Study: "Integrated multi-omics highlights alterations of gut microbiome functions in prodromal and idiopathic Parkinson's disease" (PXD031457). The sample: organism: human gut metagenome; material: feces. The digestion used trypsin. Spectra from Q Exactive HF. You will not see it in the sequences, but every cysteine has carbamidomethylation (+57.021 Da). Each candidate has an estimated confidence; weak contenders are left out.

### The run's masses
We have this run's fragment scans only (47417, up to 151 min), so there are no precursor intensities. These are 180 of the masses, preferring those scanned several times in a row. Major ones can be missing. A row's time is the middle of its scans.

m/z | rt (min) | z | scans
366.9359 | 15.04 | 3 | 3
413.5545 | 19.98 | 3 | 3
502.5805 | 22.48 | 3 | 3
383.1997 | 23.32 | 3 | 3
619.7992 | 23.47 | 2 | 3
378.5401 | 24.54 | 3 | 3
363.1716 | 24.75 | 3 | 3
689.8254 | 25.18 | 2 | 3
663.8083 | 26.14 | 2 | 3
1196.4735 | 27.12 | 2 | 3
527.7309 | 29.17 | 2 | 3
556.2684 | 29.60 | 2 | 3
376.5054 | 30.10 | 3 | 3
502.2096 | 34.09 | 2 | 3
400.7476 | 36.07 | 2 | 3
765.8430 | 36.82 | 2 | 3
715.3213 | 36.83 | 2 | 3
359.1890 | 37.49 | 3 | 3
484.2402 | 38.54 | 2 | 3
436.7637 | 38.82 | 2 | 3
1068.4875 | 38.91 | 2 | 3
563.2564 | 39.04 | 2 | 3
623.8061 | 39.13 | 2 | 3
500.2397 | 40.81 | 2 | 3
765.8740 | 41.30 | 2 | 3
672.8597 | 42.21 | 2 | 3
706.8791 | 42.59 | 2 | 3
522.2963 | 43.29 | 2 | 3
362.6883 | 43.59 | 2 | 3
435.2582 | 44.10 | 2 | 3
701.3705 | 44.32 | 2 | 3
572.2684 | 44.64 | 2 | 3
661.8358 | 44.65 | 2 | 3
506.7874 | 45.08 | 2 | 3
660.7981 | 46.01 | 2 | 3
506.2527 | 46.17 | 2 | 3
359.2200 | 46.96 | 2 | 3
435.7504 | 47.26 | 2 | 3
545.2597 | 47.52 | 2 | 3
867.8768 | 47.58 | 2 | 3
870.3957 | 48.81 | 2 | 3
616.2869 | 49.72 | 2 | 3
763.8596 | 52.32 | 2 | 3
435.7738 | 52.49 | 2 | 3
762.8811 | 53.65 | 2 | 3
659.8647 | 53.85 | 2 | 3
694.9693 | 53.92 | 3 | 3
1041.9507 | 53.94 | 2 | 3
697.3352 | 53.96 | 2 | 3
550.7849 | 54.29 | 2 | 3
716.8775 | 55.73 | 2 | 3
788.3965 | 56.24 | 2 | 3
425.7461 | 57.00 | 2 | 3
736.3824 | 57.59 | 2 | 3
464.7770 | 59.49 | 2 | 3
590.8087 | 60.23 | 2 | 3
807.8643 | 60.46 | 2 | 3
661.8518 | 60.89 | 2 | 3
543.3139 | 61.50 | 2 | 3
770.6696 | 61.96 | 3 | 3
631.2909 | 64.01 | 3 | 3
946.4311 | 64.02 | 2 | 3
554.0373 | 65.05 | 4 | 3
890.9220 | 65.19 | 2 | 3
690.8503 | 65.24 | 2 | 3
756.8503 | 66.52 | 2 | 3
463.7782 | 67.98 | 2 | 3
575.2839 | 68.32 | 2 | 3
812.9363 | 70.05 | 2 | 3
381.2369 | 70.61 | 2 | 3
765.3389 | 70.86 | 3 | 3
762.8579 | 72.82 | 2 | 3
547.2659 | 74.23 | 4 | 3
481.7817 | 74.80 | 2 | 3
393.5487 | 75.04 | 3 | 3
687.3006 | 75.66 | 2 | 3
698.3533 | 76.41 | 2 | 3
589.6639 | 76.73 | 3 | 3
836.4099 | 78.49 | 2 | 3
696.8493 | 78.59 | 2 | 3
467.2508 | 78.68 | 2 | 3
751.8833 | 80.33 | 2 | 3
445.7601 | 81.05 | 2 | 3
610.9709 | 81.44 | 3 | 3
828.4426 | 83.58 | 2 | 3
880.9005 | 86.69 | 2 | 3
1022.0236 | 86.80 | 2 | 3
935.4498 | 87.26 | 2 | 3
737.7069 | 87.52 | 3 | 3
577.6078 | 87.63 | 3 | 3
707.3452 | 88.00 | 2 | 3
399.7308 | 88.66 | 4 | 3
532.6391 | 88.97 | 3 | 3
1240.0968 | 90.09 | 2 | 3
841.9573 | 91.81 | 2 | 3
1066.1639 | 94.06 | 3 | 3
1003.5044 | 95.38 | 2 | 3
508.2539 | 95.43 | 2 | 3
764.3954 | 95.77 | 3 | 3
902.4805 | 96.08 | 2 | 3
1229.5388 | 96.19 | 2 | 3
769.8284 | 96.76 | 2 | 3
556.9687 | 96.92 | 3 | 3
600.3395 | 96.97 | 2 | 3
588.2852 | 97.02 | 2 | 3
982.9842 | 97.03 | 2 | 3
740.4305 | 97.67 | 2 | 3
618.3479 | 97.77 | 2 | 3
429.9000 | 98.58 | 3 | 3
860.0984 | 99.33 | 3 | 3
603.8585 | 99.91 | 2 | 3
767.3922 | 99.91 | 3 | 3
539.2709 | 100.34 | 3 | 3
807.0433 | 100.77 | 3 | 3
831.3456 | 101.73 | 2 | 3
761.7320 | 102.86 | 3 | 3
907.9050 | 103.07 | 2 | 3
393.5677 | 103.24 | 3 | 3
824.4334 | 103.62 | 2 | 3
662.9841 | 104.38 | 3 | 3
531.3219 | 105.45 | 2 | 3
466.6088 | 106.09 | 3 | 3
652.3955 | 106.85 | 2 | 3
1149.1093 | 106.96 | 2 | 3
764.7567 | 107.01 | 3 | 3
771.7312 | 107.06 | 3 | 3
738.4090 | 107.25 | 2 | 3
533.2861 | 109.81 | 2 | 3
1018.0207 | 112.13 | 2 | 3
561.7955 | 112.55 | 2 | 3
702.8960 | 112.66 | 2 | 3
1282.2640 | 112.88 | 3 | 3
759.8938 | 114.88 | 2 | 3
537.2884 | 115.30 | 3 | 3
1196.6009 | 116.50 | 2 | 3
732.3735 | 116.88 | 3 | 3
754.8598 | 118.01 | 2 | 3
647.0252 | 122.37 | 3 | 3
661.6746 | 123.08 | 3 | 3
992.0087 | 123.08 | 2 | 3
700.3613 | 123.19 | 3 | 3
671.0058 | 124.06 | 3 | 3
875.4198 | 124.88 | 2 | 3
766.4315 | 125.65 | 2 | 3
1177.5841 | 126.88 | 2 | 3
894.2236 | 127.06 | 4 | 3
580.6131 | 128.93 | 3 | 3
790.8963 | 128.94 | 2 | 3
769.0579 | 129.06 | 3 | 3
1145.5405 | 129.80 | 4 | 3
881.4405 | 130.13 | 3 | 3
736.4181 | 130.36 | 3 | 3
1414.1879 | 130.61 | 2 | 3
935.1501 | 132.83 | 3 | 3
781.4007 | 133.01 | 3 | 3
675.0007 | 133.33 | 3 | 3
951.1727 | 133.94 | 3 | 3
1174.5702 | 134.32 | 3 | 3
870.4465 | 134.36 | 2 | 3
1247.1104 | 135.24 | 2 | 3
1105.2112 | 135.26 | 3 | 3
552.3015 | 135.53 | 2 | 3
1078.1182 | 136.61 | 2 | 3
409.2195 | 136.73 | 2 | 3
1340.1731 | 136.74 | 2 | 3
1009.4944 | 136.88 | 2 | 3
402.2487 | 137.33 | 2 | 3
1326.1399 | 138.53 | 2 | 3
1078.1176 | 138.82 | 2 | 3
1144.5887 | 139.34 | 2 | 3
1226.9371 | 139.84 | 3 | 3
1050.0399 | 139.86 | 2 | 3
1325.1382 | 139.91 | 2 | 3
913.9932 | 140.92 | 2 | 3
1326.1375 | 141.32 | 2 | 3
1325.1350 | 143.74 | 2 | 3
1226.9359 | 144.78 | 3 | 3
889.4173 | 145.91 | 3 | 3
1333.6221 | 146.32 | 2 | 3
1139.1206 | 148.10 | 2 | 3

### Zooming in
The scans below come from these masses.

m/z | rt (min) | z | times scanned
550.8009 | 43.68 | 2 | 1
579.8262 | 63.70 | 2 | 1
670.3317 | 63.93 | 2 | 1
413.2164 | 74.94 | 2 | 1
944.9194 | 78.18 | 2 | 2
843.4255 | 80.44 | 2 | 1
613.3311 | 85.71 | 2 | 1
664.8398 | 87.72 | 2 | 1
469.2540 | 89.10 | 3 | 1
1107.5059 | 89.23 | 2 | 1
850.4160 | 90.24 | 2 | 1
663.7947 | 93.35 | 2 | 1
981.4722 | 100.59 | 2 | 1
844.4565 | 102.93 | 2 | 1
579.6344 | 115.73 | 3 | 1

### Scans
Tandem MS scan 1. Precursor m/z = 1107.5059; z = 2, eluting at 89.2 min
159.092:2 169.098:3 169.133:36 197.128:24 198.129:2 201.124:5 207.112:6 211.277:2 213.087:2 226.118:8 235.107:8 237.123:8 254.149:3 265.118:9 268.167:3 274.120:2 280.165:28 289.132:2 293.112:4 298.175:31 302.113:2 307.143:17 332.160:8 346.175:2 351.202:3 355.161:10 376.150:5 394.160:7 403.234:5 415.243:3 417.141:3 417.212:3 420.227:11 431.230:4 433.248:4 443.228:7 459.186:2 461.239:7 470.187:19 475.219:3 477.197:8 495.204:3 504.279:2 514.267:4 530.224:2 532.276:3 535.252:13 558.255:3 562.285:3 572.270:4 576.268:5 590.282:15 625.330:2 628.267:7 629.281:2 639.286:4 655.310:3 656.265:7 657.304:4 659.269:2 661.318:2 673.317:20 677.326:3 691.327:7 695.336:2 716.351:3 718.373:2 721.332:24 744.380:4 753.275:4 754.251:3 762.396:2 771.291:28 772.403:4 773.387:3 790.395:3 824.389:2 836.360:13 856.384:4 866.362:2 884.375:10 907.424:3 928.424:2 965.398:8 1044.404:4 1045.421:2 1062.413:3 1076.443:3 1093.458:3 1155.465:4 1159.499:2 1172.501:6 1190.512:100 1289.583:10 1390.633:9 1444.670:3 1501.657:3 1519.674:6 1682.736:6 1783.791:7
Peptide matches:
* YAPVTYETVPQEDWDLCK: almost certain, 99%
Peak identities: immonium W 159.09; a2 207.11; b2 235.11; int APV 268.17; int PVT-H2O 280.17; y2-H2O 289.13; int PVT 298.18; y2 307.14; b3 332.16; int PQE 355.16; int TYE-H2O 376.15; int TYE 394.16; a4 403.23; int DWD 417.14; y3 420.23; b4 431.23; int PVTY 461.24; int PQED 470.19; int TYET 495.20; a5 504.28; b5-H2O 514.27; int DWDL 530.22; b5 532.28; y4 535.25; int PVTYE 590.28; int PQEDW 656.27; b6-H2O 677.33; int PVTYET 691.33; b6 695.34; y5 721.33; int PQEDWD 771.29; b7 824.39; y6 836.36; b8-H2O 907.42; y7 965.40; y8-NH3 1076.44; y8 1093.46; y9-H2O 1172.50; y9 1190.51; y10 1289.58; y11 1390.63; y12-H2O 1501.66; y12 1519.67; y13 1682.74; y14 1783.79

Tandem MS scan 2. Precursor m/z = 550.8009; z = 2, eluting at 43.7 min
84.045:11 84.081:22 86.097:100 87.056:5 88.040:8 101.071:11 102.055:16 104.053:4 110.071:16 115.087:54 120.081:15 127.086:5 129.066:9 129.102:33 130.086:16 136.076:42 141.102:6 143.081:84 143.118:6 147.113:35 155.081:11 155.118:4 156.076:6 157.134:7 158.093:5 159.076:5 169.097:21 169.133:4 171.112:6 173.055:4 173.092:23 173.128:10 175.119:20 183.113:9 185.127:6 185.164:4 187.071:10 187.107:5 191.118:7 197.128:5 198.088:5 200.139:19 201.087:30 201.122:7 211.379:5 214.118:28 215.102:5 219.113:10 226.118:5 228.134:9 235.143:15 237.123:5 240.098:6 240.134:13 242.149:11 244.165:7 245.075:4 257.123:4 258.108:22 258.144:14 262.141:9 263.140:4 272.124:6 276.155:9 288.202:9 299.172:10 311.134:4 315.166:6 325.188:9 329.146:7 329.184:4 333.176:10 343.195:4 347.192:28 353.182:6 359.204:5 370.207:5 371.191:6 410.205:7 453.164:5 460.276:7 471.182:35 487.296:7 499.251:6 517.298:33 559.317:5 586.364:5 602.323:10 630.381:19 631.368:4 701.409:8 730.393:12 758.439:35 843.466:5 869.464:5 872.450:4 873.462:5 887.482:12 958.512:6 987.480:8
Peptide matches:
* AAAEGAIGIAEK: almost certain, 99%
Peak identities: immonium E-H2O 84.05; immonium K-NH3 84.08; immonium L/I 86.10; immonium E 102.06; a2 115.09; y1-H2O 129.10; y1-NH3 130.09; b2 143.08; y1 147.11; b3 214.12; int AEG-H2O 240.10; int GAI 242.15; int AEG 258.11; y2-H2O 258.14; int AAE 272.12; y2 276.16; int GAIG 299.17; int AAEG 329.15; y3-H2O 329.18; y3 347.19; int EGAI 371.19; y4 460.28; y5 517.30; y6 630.38; y8 758.44; y9-H2O 869.46; y9 887.48; y10 958.51

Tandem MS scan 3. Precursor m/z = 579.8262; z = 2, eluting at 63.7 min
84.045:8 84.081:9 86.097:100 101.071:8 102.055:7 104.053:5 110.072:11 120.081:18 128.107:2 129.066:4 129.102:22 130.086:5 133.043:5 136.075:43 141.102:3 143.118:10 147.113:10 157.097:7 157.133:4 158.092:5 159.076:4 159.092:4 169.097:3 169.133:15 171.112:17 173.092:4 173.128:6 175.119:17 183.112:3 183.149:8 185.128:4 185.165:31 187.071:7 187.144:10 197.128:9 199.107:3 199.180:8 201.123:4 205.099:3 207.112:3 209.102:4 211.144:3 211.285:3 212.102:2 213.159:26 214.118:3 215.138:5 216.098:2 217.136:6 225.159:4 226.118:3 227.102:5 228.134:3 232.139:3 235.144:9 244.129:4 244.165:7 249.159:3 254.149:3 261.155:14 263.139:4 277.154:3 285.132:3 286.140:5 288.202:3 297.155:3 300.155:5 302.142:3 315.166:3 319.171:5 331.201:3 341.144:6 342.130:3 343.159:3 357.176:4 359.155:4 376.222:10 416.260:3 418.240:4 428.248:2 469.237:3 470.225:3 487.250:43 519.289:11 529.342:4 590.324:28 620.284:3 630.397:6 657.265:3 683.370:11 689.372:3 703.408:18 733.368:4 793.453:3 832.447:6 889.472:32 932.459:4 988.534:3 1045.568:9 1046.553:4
Peptide matches:
* IGVGEIATVSGR: almost certain, 99%
Peak identities: immonium E-H2O 84.05; immonium L/I 86.10; immonium E 102.06; a2 143.12; y1-NH3 158.09; b2 171.11; y1 175.12; int GVG 214.12; int VSG-H2O 226.12; y2 232.14; int VSG 244.13; int VGE 286.14; int GEI 300.16; y3-NH3 302.14; y3 319.17; int GVGE 343.16; y4 418.24; y5 519.29; y6 590.32; y7 703.41; y8 832.45; y9 889.47; y10 988.53; y11 1045.57

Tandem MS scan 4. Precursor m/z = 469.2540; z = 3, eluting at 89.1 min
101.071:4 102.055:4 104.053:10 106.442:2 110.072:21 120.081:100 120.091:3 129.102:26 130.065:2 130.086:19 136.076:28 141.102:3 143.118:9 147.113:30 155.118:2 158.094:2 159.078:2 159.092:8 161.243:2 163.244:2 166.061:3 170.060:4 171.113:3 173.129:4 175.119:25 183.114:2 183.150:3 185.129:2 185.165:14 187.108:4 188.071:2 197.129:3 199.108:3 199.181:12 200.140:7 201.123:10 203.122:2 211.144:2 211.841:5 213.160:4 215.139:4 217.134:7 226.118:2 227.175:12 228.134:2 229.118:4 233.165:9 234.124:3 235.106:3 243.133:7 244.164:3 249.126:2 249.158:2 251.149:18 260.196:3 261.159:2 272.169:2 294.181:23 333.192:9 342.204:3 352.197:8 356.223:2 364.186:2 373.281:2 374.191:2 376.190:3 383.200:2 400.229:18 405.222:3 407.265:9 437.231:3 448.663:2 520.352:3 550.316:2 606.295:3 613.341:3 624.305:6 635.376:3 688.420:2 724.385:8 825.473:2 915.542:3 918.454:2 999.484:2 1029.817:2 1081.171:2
Peptide matches:
* IHTASNFDLLFK: almost certain, 99%
Peak identities: immonium H 110.07; immonium F 120.08; y1-H2O 129.10; y1-NH3 130.09; y1 147.11; int AS 159.08; int LL-CO 199.18; int DL-CO 201.12; int LL 227.18; int DL 229.12; int LF-CO 233.17; b2 251.15; int LF 261.16; y2 294.18; int DLL 342.20; b3 352.20; b4-H2O 405.22; y3 407.27; y4 520.35; b6-H2O 606.30; b6 624.31; y5 635.38; b9 999.48

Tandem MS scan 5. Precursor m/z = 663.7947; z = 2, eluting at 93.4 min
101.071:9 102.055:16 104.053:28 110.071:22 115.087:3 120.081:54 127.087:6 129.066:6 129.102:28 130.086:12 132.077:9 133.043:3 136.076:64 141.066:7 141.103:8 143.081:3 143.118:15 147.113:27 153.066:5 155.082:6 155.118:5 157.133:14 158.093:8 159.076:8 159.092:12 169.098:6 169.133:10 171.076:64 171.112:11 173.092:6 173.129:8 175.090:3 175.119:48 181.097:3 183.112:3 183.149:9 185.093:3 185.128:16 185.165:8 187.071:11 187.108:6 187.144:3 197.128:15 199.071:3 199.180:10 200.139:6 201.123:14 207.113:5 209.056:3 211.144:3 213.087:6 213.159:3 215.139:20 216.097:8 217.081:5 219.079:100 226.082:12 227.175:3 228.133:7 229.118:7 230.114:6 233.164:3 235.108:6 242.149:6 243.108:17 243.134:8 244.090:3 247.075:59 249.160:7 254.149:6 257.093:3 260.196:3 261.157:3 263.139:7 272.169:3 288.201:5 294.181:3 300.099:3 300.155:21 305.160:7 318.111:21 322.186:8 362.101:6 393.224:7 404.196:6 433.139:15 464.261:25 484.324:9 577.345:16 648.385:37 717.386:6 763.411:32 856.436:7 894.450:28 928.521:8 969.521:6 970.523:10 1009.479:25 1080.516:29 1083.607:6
Peptide matches:
* DMADMDAIAAFR: almost certain, 99%
Peak identities: immonium M 104.05; int AA-CO 115.09; immonium F 120.08; int AA 143.08; int AI-CO 157.13; y1-NH3 158.09; int AD-CO 159.08; y1 175.12; int AI 185.13; int AD 187.07; a2 219.08; b2 247.08; b3-H2O 300.10; int DAI 300.16; y2-NH3 305.16; b3 318.11; y2 322.19; int DMD 362.10; y3 393.22; b4 433.14; y4 464.26; y5 577.35; y6 648.39; y7 763.41; y8 894.45; y9 1009.48; y10 1080.52

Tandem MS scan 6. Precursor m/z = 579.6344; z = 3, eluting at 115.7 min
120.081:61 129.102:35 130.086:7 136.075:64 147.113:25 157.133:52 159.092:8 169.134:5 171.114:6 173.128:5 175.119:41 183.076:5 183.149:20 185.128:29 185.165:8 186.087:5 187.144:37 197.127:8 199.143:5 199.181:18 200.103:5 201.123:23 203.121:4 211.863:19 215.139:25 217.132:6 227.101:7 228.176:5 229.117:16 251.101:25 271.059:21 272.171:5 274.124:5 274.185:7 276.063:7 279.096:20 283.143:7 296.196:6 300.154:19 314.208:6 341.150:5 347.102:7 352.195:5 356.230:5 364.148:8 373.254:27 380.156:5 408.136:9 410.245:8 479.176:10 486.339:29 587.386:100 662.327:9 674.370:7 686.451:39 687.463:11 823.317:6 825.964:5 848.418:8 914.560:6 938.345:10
Peptide matches:
* AIDYEACDLVTLVVR: almost certain, 99%
Peak identities: immonium Y 136.08; a2 157.13; int VT-CO 173.13; y1 175.12; b2 185.13; int TL-CO 187.14; int TL-H2O 197.13; int VV 199.14; int VT 201.12; int TL 215.14; int ID 229.12; int DY-CO 251.10; y2 274.19; int CD 276.06; int DY 279.10; int LVT-H2O 296.20; b3 300.15; int LVT 314.21; int ACD 347.10; y3-NH3 356.23; int YEA 364.15; y3 373.25; int DYE 408.14; int DYEA 479.18; y4 486.34; y5 587.39; y6 686.45; b7 823.32; y8 914.56; b8 938.35

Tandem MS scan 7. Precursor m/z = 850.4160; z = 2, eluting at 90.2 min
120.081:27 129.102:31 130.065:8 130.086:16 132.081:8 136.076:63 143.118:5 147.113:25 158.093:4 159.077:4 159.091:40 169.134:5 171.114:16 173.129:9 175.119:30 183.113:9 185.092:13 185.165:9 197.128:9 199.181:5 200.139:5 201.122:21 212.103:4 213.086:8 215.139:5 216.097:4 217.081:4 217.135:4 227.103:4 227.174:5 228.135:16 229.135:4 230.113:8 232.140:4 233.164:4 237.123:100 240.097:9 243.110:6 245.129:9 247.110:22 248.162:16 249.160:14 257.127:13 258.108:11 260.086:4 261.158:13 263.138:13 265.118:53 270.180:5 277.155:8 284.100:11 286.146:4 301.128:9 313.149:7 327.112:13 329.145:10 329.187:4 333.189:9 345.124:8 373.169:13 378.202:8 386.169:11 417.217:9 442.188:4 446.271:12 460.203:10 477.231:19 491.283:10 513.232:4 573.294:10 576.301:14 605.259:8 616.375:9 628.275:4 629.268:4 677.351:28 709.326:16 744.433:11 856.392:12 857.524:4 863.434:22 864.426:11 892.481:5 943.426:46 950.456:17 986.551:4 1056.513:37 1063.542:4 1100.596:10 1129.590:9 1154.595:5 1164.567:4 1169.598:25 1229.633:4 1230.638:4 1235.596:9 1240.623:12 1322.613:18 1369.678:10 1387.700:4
Peptide matches:
* TYLSGDISWTVNDTK: almost certain, 99%
Peak identities: y1-H2O 129.10; y1-NH3 130.09; immonium Y 136.08; y1 147.11; immonium W 159.09; a2 237.12; b2-H2O 247.11; y2 248.16; int SGD 260.09; b2 265.12; int VND 329.15; int LSGD 373.17; b3 378.20; y4-NH3 460.20; y4 477.23; y5 576.30; y6 677.35; y7 863.43; y8 950.46; y9 1063.54; y11 1235.60; y12 1322.61

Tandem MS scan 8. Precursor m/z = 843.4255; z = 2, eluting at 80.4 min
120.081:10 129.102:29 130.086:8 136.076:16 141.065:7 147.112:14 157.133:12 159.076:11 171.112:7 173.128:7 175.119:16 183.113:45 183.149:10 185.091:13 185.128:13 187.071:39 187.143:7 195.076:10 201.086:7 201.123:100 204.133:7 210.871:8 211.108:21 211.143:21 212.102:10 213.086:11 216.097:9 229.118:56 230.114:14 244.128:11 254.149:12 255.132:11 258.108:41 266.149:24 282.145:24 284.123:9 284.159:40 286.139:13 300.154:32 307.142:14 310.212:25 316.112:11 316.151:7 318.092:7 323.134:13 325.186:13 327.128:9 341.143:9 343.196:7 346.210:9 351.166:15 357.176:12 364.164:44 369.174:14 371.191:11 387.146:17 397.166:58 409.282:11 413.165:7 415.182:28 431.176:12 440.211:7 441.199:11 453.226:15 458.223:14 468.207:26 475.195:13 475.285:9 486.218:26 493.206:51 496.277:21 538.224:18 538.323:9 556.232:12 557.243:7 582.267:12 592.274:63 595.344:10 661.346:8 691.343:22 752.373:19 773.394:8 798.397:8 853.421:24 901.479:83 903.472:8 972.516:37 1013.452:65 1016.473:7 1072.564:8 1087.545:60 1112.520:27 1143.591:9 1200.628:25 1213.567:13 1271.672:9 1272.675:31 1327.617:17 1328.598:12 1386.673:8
Peptide matches:
* EVADAIDAPLVVEGCK: almost certain, 99%
Peak identities: y1-H2O 129.10; y1-NH3 130.09; y1 147.11; int AI-CO 157.13; int AD-CO 159.08; int VA 171.11; int PL-CO 183.15; int AI 185.13; int AD 187.07; a2 201.12; b2-H2O 211.11; int PL 211.14; b2 229.12; int ADA 258.11; b3-H2O 282.15; int DAP 284.12; int VAD 286.14; b3 300.15; y2 307.14; int PLV 310.21; int VADA 357.18; y3 364.16; int ADAI 371.19; b4-H2O 397.17; int PLVV 409.28; b4 415.18; a5 458.22; b5-H2O 468.21; y4-H2O 475.20; b5 486.22; y4 493.21; int PLVVE 538.32; y5 592.27; int PLVVEG 595.34; y6 691.34; y8 901.48; y9 972.52; y10 1087.55; y11 1200.63; y12 1271.67

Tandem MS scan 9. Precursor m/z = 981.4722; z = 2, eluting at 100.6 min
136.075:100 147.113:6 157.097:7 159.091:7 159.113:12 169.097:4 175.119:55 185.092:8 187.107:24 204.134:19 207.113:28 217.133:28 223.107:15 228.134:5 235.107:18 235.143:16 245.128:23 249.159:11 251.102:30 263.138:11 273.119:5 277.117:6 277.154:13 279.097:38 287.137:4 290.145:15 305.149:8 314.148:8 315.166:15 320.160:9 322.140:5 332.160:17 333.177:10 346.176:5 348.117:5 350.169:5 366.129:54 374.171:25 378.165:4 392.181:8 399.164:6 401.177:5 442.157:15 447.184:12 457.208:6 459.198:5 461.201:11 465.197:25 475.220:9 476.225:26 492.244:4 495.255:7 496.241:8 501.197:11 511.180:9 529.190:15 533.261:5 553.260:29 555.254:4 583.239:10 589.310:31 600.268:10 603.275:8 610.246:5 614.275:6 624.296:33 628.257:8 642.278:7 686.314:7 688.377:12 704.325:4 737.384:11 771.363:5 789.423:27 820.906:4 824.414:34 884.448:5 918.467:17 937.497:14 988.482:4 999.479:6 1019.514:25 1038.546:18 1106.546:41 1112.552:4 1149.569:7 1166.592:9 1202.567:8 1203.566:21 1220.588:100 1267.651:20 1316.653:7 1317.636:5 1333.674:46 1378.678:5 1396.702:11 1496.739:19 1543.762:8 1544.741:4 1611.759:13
Peptide matches:
* VSYDYINSTETVLWDR as its M+1 isotope: highly likely, 95%
Peak identities: immonium Y 136.08; immonium W 159.09; a2 159.11; b2-H2O 169.10; y1 175.12; b2 187.11; int SY-CO 223.11; int IN 228.13; int YI-CO 249.16; int SY 251.10; y2-NH3 273.12; int YI 277.15; int YD 279.10; y2 290.15; int INS 315.17; b3-H2O 332.16; int SYD-H2O 348.12; b3 350.17; int SYD 366.13; int DYI 392.18; int YDY 442.16; b4-H2O 447.18; y3-NH3 459.20; b4 465.20; y3 476.23; int SYDY 529.19; y4 589.31; a5 600.27; b5-H2O 610.25; b5 628.26; y5 688.38; y6 789.42; y7 918.47; y8 1019.51; y9 1106.55; y10-H2O 1202.57; y10-NH3 1203.57; y10 1220.59; y11-NH3 1316.65; y11 1333.67; y12 1496.74; y13 1611.76

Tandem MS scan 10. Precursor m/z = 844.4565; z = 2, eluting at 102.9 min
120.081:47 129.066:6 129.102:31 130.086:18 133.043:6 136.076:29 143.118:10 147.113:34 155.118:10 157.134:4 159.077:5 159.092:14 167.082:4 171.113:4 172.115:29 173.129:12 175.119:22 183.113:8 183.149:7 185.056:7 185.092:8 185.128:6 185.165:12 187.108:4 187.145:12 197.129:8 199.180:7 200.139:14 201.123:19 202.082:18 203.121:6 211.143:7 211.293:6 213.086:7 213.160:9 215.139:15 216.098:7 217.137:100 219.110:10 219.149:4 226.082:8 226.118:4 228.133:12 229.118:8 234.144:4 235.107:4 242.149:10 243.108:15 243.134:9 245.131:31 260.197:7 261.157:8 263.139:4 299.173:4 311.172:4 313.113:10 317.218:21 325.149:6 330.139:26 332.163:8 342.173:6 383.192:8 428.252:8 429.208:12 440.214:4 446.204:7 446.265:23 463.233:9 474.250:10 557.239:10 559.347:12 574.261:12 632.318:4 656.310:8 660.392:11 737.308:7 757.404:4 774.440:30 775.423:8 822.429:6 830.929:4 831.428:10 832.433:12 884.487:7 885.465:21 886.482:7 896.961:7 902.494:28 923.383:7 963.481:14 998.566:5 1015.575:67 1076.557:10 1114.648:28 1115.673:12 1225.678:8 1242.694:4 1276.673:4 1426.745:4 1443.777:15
Peptide matches:
* MISNQVLQNTLEGLK: almost certain, 99%
Peak identities: y1-H2O 129.10; y1-NH3 130.09; int GL-CO 143.12; y1 147.11; int GL 171.11; int IS-CO 173.13; int IS-H2O 183.11; int VL-CO 185.17; int TL-CO 187.15; int TL-H2O 197.13; int QV-CO 200.14; int IS 201.12; int SN 202.08; int VL 213.16; int TL 215.14; int NT 216.10; a2 217.14; int QV 228.13; int LQ 242.15; int NQ 243.11; int LE 243.13; b2 245.13; y2 260.20; y3 317.22; int SNQ 330.14; b3 332.16; y4-H2O 428.25; int SNQV 429.21; b4 446.20; y4 446.27; b5-NH3 557.24; y5 559.35; b5 574.26; b6-NH3 656.31; y6 660.39; y7-NH3 757.40; y7 774.44; y8-H2O 884.49; y8-NH3 885.47; y8 902.49; y9-NH3 998.57; y9 1015.58; y10 1114.65; y11-NH3 1225.68; y11 1242.69; y13-NH3 1426.75; y13 1443.78

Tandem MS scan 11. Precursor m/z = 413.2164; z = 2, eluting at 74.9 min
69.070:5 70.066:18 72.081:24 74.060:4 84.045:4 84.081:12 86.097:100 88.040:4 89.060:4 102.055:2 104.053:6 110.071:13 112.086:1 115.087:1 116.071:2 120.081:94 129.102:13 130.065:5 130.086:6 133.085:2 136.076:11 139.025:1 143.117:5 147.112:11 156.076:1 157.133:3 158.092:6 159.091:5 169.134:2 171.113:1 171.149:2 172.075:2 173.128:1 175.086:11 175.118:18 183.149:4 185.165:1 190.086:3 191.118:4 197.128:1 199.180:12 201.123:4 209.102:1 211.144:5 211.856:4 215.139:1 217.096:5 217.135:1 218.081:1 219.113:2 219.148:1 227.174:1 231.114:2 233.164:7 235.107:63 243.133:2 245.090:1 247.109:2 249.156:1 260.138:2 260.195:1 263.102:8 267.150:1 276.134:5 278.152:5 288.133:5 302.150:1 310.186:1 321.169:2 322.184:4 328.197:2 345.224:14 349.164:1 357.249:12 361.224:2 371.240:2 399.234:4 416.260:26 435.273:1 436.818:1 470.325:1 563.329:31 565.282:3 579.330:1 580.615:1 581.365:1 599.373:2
Peptide matches:
* DFFAGIR: less likely, 15%
* DFFAGLR: less likely, 15%
Leucine and isoleucine cannot be told apart here.
Peak identities for the leading candidate: immonium L/I 86.10; a1 88.04; immonium R-NH3 112.09; immonium F 120.08; int GI-CO 143.12; y1-NH3 158.09; int GI 171.11; y1 175.12; int FA-CO 191.12; int FA 219.11; a2 235.11; b2-H2O 245.09; b2 263.10; int FAG 276.13; y3-NH3 328.20; y3 345.22; y4-NH3 399.23; y4 416.26; y5 563.33

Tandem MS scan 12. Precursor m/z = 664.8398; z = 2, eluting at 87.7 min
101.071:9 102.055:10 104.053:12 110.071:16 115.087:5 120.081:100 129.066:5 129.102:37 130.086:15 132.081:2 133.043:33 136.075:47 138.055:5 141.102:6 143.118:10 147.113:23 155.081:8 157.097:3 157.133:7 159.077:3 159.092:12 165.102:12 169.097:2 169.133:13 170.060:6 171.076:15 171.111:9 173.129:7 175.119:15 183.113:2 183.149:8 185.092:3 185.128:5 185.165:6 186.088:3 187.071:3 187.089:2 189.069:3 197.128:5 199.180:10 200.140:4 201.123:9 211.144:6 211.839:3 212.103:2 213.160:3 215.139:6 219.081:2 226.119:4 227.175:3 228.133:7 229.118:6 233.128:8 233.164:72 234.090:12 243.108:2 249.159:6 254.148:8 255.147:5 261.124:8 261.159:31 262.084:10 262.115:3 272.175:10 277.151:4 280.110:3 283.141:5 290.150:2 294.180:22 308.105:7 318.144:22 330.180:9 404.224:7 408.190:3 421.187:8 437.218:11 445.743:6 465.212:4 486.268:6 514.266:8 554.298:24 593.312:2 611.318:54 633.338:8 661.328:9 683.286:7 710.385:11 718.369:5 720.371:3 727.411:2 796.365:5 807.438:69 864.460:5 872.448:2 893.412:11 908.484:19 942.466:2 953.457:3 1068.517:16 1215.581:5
Peptide matches:
* IFCTPVGPYFK: almost certain, 99%
Peak identities: immonium F 120.08; y1-H2O 129.10; y1-NH3 130.09; immonium C(cam) 133.04; immonium Y 136.08; y1 147.11; int GP 155.08; int VG 157.10; int PV-CO 169.13; int PV 197.13; int PY-CO 233.13; a2 233.16; int CT-CO 234.09; int PVG 254.15; int PY 261.12; b2 261.16; int CT 262.08; y2-NH3 277.15; int FC-CO 280.11; y2 294.18; int FC 308.11; int GPY 318.14; y7++ 404.22; int PYF 408.19; b3 421.19; y8-H2O++ 445.74; int GPYF 465.21; int PVGPY 514.27; y4 554.30; y5 611.32; int PVGPYF 661.33; y6 710.39; y7 807.44; y8 908.48; y9 1068.52; y10 1215.58

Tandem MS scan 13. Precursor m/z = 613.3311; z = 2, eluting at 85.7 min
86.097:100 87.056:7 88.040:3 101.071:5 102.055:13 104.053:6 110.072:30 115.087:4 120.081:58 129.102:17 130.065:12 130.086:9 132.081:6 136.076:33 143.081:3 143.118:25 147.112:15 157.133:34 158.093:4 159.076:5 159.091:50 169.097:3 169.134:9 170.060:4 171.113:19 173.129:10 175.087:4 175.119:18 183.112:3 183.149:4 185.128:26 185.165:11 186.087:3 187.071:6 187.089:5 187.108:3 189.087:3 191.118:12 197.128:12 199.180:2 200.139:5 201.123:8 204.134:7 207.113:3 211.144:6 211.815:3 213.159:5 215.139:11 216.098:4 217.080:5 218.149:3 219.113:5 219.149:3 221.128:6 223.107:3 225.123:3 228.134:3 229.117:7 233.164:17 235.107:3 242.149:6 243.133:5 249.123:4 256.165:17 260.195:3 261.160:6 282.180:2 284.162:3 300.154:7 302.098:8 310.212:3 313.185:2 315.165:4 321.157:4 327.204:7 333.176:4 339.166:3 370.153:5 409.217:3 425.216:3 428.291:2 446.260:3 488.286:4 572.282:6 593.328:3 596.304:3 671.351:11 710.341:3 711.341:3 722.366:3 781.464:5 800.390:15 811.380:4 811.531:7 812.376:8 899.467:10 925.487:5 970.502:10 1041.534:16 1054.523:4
Peptide matches:
* AIAAVEVFSYR: almost certain, 99%
Peak identities: immonium L/I 86.10; immonium E 102.06; int AA-CO 115.09; immonium F 120.08; immonium Y 136.08; int AA 143.08; int AV-CO 143.12; a2 157.13; y1-NH3 158.09; int AV 171.11; y1 175.12; b2 185.13; int VE-CO 201.12; int FS-CO 207.11; int VE 229.12; int FS 235.11; int AAV 242.15; b3 256.17; int AVE 300.15; y2-NH3 321.16; b4 327.20; y3 425.22; y4 572.28; y5 671.35; y6 800.39; y7 899.47; y8 970.50; y9 1041.53

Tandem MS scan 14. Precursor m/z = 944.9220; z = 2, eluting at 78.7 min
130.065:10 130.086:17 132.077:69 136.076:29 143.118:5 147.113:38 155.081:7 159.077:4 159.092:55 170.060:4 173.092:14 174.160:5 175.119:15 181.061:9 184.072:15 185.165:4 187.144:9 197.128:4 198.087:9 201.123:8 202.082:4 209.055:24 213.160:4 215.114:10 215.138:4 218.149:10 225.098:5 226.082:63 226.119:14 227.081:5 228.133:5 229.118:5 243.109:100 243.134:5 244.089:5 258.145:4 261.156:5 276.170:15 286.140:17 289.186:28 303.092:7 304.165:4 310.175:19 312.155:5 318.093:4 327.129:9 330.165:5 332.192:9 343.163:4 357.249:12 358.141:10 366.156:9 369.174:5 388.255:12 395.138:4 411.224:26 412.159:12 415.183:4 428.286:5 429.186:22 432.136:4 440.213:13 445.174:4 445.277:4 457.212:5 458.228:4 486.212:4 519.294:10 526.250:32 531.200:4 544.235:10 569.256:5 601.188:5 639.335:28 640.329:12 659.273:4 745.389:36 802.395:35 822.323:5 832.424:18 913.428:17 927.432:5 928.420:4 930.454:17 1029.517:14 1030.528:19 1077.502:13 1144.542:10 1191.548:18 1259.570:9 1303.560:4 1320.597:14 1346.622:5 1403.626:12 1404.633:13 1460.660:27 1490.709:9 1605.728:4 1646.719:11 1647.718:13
Peptide matches:
* NQWGGSN(+0.98)DVQYLDTYK: almost certain, 99%
Peak identities: y1-NH3 130.09; immonium Y 136.08; y1 147.11; immonium W 159.09; int GGS-H2O 184.07; int LD-CO 201.12; int GGS 202.08; a2 215.11; b2-H2O 225.10; b2-NH3 226.08; int VQ 228.13; int LD 229.12; b2 243.11; y2 310.18; int LDT-H2O 312.16; int SN(+0.98)D 318.09; int LDT 330.17; int DVQ 343.16; y3 411.22; b3-NH3 412.16; b3 429.19; b4 486.21; y4 526.25; y5 639.34; y6 802.40; y7-NH3 913.43; y7 930.45; y8 1029.52; y9 1144.54; y10 1259.57; y11 1346.62; y12 1403.63; y12 iso1 1404.63; y13 1460.66; y14 1646.72; y14 iso1 1647.72

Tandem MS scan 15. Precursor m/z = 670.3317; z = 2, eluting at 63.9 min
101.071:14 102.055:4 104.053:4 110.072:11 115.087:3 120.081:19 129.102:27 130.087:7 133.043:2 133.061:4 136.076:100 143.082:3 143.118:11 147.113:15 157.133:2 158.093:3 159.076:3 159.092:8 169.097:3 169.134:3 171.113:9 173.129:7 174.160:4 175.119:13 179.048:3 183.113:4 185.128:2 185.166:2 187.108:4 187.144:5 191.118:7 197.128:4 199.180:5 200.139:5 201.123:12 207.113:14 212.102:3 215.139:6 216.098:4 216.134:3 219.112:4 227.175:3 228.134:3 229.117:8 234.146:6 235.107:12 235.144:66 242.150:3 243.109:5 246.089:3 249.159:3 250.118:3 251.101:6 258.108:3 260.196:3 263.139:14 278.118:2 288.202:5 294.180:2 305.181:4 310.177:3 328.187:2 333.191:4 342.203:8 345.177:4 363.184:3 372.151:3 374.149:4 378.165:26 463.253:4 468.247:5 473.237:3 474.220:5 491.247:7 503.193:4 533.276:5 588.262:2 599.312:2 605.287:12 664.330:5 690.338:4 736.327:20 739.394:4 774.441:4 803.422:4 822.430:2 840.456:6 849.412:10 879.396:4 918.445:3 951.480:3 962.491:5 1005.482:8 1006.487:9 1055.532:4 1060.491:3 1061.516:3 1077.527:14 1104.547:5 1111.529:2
Peptide matches:
* YVDLIMNQESK: almost certain, 99%
Peak identities: immonium Q 101.07; immonium E 102.06; immonium M 104.05; y1-H2O 129.10; y1-NH3 130.09; immonium Y 136.08; y1 147.11; int LI-CO 199.18; int DL-CO 201.12; y2-H2O 216.13; int LI 227.18; int DL 229.12; y2 234.15; a2 235.14; int NQ 243.11; int MN 246.09; int QE 258.11; b2 263.14; int VDL 328.19; int DLI 342.20; y3-H2O 345.18; y3 363.18; int NQE 372.15; int MNQ 374.15; b3 378.17; a4 463.25; b4-H2O 473.24; y4-NH3 474.22; b4 491.25; int MNQE 503.19; y5-NH3 588.26; y5 605.29; y6 736.33; b7 849.41; y8 962.49; y9-NH3 1060.49; y9 1077.53

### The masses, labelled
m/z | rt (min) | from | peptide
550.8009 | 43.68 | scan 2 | AAAEGAIGIAEK
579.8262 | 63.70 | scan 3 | IGVGEIATVSGR
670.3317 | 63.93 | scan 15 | YVDLIMNQESK
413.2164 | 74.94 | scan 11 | DFFAGIR (only a guess)
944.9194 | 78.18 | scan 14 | NQWGGSN(+0.98)DVQYLDTYK
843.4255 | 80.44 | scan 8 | EVADAIDAPLVVEGCK
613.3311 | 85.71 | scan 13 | AIAAVEVFSYR
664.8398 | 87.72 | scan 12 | IFCTPVGPYFK
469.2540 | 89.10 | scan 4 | IHTASNFDLLFK
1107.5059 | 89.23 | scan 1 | YAPVTYETVPQEDWDLCK
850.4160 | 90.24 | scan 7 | TYLSGDISWTVNDTK
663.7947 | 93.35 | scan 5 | DMADMDAIAAFR
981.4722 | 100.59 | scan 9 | VSYDYINSTETVLWDR as its M+1 isotope
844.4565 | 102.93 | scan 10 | MISNQVLQNTLEGLK
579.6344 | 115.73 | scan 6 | AIDYEACDLVTLVVR